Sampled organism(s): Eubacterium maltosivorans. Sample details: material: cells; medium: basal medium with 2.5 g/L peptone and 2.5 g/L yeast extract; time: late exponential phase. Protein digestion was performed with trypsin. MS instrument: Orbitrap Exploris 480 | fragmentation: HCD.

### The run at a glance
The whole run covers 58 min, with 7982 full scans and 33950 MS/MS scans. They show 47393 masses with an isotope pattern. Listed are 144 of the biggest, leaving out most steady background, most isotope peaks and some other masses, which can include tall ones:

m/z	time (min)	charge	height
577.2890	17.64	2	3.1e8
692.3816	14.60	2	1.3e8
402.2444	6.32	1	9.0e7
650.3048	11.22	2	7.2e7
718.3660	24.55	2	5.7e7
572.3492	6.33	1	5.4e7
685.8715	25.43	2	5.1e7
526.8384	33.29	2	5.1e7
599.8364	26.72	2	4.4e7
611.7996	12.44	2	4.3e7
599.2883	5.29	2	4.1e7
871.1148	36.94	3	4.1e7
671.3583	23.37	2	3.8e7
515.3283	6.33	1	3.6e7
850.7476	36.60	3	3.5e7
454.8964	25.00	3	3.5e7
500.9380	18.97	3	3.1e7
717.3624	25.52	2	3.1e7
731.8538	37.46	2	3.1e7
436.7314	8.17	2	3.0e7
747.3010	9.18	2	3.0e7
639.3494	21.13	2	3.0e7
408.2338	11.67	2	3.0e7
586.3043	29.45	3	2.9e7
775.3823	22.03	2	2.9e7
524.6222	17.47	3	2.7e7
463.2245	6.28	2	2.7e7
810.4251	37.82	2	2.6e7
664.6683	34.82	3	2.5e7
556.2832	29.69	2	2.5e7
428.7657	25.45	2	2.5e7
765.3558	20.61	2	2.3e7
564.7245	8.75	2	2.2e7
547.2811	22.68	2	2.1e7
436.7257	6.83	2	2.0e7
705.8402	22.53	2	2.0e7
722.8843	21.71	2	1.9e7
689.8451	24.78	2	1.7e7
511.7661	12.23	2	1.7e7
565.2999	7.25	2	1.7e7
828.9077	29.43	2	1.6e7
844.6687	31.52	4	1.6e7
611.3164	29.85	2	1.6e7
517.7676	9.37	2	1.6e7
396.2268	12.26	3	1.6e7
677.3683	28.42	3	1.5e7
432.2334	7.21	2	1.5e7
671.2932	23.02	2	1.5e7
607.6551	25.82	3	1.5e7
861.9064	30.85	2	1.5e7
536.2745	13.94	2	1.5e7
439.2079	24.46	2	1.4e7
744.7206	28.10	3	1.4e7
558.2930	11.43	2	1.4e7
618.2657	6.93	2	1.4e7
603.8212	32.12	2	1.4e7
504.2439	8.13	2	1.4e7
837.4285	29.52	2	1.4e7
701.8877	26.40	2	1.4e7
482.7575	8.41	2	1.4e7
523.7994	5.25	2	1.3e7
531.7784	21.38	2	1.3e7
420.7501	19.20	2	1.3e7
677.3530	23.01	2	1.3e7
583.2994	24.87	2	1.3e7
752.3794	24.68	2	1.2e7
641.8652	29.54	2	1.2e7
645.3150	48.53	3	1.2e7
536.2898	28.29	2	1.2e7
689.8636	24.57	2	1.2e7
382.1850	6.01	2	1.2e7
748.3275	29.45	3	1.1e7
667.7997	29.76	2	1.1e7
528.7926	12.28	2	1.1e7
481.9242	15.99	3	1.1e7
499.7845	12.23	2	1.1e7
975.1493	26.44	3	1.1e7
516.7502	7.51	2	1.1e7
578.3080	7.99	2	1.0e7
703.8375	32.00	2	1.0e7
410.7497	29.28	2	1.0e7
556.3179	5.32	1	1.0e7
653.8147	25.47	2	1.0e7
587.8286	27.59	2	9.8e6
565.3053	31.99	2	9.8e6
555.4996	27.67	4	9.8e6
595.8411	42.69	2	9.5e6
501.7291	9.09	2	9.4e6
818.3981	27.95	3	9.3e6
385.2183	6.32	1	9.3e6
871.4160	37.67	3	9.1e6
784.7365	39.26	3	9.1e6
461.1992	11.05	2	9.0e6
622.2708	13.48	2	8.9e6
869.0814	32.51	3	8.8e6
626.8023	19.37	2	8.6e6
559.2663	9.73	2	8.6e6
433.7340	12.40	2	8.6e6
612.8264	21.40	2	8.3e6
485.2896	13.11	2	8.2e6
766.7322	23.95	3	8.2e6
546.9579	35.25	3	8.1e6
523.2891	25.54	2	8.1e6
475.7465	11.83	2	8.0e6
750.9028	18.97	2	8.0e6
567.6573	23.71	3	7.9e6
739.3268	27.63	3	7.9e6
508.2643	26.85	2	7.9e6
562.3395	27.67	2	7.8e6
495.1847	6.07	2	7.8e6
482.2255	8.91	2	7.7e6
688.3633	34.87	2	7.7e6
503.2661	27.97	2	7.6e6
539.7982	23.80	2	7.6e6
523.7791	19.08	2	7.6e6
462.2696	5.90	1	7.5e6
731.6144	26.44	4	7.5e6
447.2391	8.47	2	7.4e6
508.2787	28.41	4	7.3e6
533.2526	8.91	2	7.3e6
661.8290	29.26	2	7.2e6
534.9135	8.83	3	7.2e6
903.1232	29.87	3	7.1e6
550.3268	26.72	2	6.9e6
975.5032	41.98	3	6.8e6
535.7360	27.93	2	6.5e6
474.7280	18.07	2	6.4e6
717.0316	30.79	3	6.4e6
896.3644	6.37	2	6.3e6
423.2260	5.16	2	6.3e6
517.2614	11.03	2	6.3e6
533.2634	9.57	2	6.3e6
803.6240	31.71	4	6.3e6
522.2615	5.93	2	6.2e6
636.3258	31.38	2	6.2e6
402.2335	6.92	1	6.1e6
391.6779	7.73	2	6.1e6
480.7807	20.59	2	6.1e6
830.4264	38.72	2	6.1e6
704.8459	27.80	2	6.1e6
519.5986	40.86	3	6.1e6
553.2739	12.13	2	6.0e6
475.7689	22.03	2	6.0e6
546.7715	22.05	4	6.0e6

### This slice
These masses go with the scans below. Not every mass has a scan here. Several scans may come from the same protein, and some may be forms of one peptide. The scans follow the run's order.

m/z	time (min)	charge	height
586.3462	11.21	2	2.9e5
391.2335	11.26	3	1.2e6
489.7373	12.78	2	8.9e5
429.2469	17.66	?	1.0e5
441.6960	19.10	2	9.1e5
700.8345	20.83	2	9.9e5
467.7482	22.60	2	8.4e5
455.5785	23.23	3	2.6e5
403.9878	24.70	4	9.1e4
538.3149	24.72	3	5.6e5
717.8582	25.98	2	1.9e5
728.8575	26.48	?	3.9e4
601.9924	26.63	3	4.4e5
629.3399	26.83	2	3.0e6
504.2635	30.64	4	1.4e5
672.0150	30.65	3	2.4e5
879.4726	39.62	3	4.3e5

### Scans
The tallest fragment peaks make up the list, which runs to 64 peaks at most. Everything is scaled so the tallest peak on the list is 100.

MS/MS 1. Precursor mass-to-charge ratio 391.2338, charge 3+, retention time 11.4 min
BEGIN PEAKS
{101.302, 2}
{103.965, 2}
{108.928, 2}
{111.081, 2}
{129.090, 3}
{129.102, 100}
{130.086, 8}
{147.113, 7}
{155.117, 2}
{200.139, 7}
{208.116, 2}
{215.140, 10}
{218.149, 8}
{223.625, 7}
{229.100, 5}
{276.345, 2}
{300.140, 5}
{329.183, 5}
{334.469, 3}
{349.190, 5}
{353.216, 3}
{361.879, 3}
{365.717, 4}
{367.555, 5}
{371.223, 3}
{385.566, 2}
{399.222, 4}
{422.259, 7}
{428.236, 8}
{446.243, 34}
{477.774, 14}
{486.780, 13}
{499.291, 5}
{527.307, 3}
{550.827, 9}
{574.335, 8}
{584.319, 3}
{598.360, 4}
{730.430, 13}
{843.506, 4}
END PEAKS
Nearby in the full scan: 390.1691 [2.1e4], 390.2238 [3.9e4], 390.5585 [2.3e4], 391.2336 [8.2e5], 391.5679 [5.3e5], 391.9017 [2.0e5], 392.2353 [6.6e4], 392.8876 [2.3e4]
Fragment ions: 129.10 is y1-H2O; 130.09 is y1-NH3; 147.11 is y1; 200.14 is b2; 218.15 is y2; 223.63 is y4++; 229.10 is PM internal; 300.14 is PMA internal; 329.18 is b3; 349.19 is y3; 365.72 is y7++; 367.56 is y10+++; 399.22 is ELGV internal; 422.26 is y8++; 446.24 is y4; 477.77 is b9++; 486.78 is y9++; 499.29 is b5; 550.83 is y10++; 574.34 is y5; 598.36 is b6; 730.43 is y7; 843.51 is y8
Peptide: AKELGVKPMAK
Chance of being right: 99%
Source protein: Acetyl-CoA acetyltransferase (CPZ25_015195, A0A4V1GMA6)

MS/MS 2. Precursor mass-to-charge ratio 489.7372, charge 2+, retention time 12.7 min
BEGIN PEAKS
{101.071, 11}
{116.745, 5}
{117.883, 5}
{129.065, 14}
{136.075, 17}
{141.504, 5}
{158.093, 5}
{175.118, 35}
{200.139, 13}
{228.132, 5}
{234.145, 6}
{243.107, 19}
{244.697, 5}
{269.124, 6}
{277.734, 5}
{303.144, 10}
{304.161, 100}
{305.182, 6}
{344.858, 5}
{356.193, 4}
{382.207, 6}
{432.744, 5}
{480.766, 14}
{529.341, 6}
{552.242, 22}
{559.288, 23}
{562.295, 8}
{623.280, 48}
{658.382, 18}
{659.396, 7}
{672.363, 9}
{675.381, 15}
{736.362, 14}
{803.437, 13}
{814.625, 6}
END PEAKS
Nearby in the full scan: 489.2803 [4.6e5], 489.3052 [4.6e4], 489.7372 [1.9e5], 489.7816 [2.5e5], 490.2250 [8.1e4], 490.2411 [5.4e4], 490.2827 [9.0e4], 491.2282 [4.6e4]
Fragment ions: 101.07 is a2; 129.07 is b2; 158.09 is y1-NH3; 175.12 is y1; 243.11 is b3; 356.19 is b4; 552.24 is y4; 623.28 is y5; 672.36 is y6-CH4SO; 736.36 is y6
Peptide: GANLAEM(+15.99)TR
Chance of being right: 99%
Source protein: Pyruvate, phosphate dikinase (CPZ25_001755, A0A4V1GLK3)

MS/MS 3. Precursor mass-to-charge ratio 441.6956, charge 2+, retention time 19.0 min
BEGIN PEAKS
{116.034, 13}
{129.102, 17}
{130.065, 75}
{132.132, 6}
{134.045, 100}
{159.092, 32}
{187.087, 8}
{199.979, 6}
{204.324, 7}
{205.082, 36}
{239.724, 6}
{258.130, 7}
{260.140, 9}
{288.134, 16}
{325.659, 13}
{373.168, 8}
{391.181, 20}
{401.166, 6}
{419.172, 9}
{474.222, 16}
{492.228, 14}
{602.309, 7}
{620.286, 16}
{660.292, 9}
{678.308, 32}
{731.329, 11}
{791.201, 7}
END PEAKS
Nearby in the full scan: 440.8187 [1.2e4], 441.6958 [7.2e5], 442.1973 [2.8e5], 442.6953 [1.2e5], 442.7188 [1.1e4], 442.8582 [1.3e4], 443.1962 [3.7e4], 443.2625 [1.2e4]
Fragment ions: 116.03 is y1-H2O; 134.05 is y1; 159.09 is imm W; 205.08 is y2; 260.14 is b2; 288.13 is TW internal; 373.17 is b3-H2O; 391.18 is b3; 401.17 is MTW-H2O internal; 419.17 is MTW internal; 474.22 is b4-H2O; 492.23 is b4; 660.29 is b5-H2O; 678.31 is b5; 731.33 is b6-H2O
Peptide: KMMTWAD
Chance of being right: 99%
Source protein: Ketol-acid reductoisomerase (NADP(+)) (ilvC, A0A4P9C686)

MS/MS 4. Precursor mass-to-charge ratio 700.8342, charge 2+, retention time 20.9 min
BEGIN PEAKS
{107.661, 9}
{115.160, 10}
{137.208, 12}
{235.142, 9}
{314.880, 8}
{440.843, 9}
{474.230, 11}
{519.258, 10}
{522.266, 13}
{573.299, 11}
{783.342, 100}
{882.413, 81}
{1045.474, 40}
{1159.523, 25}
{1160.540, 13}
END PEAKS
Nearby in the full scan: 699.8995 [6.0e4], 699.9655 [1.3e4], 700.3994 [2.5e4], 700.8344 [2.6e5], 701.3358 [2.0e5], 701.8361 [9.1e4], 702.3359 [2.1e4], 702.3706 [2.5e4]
Fragment ions: 519.26 is b5; 522.27 is y4; 783.34 is y6; 882.41 is y7; 1045.47 is y8; 1159.52 is y9
Peptide: AGLNYVSC(+71.04)SPYR
Chance of being right: 40%
Source protein: Pyruvate, phosphate dikinase (CPZ25_001755, A0A4V1GLK3), if the peptide is right

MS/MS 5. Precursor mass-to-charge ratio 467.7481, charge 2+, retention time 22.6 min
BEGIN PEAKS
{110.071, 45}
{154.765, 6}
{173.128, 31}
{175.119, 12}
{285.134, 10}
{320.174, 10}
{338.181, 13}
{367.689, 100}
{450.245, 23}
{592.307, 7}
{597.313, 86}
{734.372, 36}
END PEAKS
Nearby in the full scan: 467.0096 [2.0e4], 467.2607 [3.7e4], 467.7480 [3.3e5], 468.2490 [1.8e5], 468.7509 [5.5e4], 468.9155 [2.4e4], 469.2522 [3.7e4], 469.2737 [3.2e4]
Fragment ions: 110.07 is imm H; 173.13 is a2; 175.12 is y1; 285.13 is HF internal; 320.17 is b3-H2O; 338.18 is b3; 367.69 is y5++; 450.25 is y3; 597.31 is y4; 734.37 is y5
Peptide: SIHFFQR
Chance of being right: 98%
Source protein: Pyruvate, phosphate dikinase (CPZ25_001755, A0A4V1GLK3)

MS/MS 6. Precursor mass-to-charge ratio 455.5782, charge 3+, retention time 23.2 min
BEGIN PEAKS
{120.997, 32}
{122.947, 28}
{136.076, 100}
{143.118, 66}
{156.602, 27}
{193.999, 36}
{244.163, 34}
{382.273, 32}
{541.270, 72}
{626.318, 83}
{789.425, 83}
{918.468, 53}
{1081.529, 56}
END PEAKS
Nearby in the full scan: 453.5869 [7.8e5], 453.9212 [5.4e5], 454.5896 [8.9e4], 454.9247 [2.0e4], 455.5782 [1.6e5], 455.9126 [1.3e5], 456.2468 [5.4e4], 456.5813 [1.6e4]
Fragment ions: 136.08 is imm Y; 143.12 is a2; 244.16 is y2; 541.27 is y9++; 626.32 is y11++; 789.43 is y7; 918.47 is y8; 1081.53 is y9
Peptide: IGLYEGSKSWPK
Chance of being right: 90%
Source protein: Ketol-acid reductoisomerase (NADP(+)) (ilvC, A0A4P9C686)

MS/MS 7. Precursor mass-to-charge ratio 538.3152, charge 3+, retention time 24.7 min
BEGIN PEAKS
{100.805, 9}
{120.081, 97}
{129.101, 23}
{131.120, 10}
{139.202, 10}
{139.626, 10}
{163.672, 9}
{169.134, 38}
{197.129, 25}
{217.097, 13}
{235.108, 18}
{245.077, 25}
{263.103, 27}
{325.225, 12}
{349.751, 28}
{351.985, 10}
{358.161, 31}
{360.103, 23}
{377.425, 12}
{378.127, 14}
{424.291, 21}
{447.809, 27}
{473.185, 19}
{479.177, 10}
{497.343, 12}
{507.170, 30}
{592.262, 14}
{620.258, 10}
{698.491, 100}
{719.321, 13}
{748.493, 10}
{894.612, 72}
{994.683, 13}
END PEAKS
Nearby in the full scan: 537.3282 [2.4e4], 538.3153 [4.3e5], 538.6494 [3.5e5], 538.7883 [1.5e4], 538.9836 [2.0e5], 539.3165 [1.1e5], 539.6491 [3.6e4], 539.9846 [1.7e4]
Fragment ions: 120.08 is imm F; 129.10 is y1-H2O; 169.13 is VP-CO internal; 197.13 is VP internal; 235.11 is a2; 245.08 is DE internal; 263.10 is b2; 325.23 is PVK internal; 349.75 is y6++; 358.16 is DEI internal; 360.10 is DDE internal; 378.13 is b3; 424.29 is VPVK internal; 447.81 is y8++; 473.19 is DDEI internal; 479.18 is a4; 497.34 is y9++; 507.17 is b4; 592.26 is a5; 620.26 is b5; 698.49 is y6; 719.32 is b6; 894.61 is y8
Peptide: FDDEIVPVPVKVKK
Chance of being right: 90%
Source protein: Acetyl-CoA acetyltransferase (CPZ25_015195, A0A4V1GMA6)

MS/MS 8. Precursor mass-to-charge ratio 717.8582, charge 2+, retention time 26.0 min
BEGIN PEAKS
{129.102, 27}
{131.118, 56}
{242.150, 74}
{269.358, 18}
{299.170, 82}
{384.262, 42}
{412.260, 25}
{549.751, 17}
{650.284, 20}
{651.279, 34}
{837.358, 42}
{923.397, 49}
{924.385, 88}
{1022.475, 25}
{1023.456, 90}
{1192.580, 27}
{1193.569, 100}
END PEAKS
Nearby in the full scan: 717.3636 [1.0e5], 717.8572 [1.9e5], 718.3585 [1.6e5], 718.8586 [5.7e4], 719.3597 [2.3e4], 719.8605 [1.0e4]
Fragment ions: 129.10 is y1-H2O; 242.15 is b2; 299.17 is b3; 384.26 is a4; 412.26 is b4; 651.28 is y7; 837.36 is y8; 924.39 is y9; 1023.46 is y10; 1193.57 is y12
Peptide: LQGIVSWGSGCAQ(+0.98)K
Chance of being right: 80%
Source protein: Serine protease 1 (PRSS1, P00760, Bos taurus), a common contaminant, if the peptide is right

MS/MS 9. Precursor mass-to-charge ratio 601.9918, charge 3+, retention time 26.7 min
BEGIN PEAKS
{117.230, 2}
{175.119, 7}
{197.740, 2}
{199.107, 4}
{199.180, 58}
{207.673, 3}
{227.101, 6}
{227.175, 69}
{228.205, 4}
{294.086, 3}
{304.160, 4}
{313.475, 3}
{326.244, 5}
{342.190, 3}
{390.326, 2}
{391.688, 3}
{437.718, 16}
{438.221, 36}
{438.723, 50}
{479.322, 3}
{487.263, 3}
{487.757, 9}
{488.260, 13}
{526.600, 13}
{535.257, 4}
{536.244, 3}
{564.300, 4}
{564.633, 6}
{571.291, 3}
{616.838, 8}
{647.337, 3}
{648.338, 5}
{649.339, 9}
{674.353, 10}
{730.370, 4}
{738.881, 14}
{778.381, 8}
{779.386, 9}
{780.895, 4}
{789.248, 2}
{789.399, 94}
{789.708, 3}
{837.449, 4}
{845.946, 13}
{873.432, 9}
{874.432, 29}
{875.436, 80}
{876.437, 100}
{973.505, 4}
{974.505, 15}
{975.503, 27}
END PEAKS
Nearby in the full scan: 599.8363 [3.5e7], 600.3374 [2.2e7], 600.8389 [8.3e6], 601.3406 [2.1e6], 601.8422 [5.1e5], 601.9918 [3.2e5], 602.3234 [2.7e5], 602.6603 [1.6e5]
Fragment ions: 175.12 is y1; 199.18 is a2; 227.18 is b2; 526.60 is y13+++; 564.30 is y14+++; 564.63 is y14+++ iso1; 616.84 is y10++; 674.35 is y11++; 730.37 is y12-NH3++; 738.88 is y12++; 780.90 is y13-NH3++; 789.40 is y13++; 845.95 is y14++
Peptide: IITEDTKEAMREVLR
Chance of being right: 90%
Source protein: Ketol-acid reductoisomerase (NADP(+)) (ilvC, A0A4P9C686)

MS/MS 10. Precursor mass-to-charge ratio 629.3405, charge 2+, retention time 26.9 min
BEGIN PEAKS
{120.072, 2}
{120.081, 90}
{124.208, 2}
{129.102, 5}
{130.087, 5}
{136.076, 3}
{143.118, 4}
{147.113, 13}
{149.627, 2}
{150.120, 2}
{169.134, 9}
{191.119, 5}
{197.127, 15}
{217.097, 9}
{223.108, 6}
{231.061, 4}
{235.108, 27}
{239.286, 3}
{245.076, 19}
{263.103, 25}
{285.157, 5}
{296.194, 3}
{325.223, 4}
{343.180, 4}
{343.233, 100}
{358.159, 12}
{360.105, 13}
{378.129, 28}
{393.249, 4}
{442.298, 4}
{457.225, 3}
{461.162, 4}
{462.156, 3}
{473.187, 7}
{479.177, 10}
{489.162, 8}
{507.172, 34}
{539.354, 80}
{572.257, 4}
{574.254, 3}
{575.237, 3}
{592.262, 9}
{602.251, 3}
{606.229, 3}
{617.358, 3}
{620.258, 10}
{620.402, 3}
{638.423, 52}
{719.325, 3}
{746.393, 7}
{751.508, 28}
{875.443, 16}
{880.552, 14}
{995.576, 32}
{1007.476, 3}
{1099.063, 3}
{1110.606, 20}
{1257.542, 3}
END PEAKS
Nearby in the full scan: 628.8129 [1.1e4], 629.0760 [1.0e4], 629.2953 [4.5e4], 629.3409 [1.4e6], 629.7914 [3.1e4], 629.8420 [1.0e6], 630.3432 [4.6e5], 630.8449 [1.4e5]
Against scan 7, the neutral mass is about 355.26 Da lighter. Recurring here: that scan's b2, b3, b4, b5 and b6. Moved by the same mass: that scan's y6 to 343.23 (y3 here), y8 to 539.35 (y5 here).
Fragment ions: 120.08 is imm F; 129.10 is y1-H2O; 130.09 is y1-NH3; 147.11 is y1; 169.13 is VP-CO internal; 197.13 is VP internal; 231.06 is DD internal; 235.11 is a2; 245.08 is DE internal; 263.10 is b2; 296.19 is VPV internal; 325.22 is y3-H2O; 343.23 is y3; 358.16 is DEI internal; 360.11 is DDE internal; 378.13 is b3; 393.25 is VPVP internal; 442.30 is y4; 473.19 is DDEI internal; 479.18 is a4; 489.16 is b4-H2O; 507.17 is b4; 539.35 is y5; 592.26 is a5; 602.25 is b5-H2O; 620.26 is b5; 638.42 is y6; 719.33 is b6; 751.51 is y7; 880.55 is y8; 995.58 is y9; 1110.61 is y10
Peptide: FDDEIVPVPVK
Chance of being right: 99%
Source protein: Acetyl-CoA acetyltransferase (CPZ25_015195, A0A4V1GMA6)

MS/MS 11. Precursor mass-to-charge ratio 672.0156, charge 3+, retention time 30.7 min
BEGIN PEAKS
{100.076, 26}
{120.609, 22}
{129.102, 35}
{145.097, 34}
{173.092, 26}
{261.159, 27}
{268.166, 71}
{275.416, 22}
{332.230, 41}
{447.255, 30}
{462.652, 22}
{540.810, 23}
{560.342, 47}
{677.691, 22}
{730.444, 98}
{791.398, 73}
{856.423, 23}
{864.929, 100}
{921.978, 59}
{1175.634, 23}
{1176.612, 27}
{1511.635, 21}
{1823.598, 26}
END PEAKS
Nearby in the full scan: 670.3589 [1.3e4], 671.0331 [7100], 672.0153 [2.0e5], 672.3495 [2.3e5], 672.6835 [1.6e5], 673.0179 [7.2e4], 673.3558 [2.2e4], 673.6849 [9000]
Fragment ions: 129.10 is y1-H2O; 145.10 is a2; 173.09 is b2; 261.16 is LF internal; 268.17 is b3-H2O; 332.23 is y3; 447.26 is y4; 560.34 is y5; 730.44 is y7; 791.40 is y14++; 856.42 is y15-NH3++; 864.93 is y15++
Peptide: ATLFYDKDCNLGLLDGKK
Chance of being right: 90%
Source protein: Ketol-acid reductoisomerase (NADP(+)) (ilvC, A0A4P9C686)

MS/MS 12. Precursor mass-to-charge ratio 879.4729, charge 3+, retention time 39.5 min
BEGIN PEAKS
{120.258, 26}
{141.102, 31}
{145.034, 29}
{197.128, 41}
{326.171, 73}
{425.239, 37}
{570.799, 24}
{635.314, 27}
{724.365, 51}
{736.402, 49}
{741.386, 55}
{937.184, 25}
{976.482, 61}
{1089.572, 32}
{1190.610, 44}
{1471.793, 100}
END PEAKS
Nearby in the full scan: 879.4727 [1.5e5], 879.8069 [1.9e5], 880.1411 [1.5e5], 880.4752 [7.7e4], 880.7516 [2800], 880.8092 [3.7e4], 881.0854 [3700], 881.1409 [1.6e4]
Fragment ions: 197.13 is PV internal; 326.17 is PVE internal; 425.24 is PVEV internal; 635.31 is y6; 724.37 is b8-NH3; 736.40 is y14++; 741.39 is b8; 976.48 is y9; 1089.57 is y10; 1190.61 is y11; 1471.79 is y14
Peptide: QSAVNAGIPVEVPALTLNNLC(+71.04)GSGLK
Chance of being right: 35%
Source protein: Acetyl-CoA acetyltransferase (CPZ25_015195, A0A4V1GMA6), if the peptide is right

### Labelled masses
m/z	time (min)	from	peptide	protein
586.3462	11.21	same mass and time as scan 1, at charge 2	AKELGVKPMAK	Acetyl-CoA acetyltransferase (A0A4V1GMA6)
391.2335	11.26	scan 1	AKELGVKPMAK	Acetyl-CoA acetyltransferase (A0A4V1GMA6)
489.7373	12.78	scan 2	GANLAEM(+15.99)TR	Pyruvate, phosphate dikinase (A0A4V1GLK3)
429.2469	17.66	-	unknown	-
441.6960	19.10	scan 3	KMMTWAD	ilvC
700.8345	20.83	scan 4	AGLNYVSC(+71.04)SPYR (only a guess)	Pyruvate, phosphate dikinase (A0A4V1GLK3), if the peptide is right
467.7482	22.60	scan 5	SIHFFQR	Pyruvate, phosphate dikinase (A0A4V1GLK3)
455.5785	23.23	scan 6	IGLYEGSKSWPK	ilvC
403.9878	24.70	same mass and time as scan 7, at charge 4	FDDEIVPVPVKVKK	Acetyl-CoA acetyltransferase (A0A4V1GMA6)
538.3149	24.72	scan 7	FDDEIVPVPVKVKK	Acetyl-CoA acetyltransferase (A0A4V1GMA6)
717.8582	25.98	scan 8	LQGIVSWGSGCAQ(+0.98)K (uncertain)	PRSS1 of Bos taurus, a contaminant, if the peptide is right
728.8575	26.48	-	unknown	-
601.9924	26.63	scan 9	IITEDTKEAMREVLR	ilvC
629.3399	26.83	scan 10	FDDEIVPVPVK	Acetyl-CoA acetyltransferase (A0A4V1GMA6)
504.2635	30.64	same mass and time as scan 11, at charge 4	ATLFYDKDCNLGLLDGKK	ilvC
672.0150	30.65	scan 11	ATLFYDKDCNLGLLDGKK	ilvC
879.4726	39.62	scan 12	QSAVNAGIPVEVPALTLNNLC(+71.04)GSGLK (only a guess)	Acetyl-CoA acetyltransferase (A0A4V1GMA6), if the peptide is right

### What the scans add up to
- Scans 1, 7 and 10: 3 peptides of Acetyl-CoA acetyltransferase (CPZ25_015195, A0A4V1GMA6). These scans cover residues 196-209 and 265-275 of its 393 residues. Scan 12 may belong here too.
- Scans 2 and 5: 2 peptides of Pyruvate, phosphate dikinase (CPZ25_001755, A0A4V1GLK3). These scans cover residues 24-32 and 839-845 of its 875 residues. Scan 4 may belong here too.
- Scans 3, 6, 9 and 11: 4 peptides of Ketol-acid reductoisomerase (NADP(+)) (ilvC, A0A4P9C686). These scans cover residues 2-19, 45-56, 266-280 and 323-329 of its 329 residues.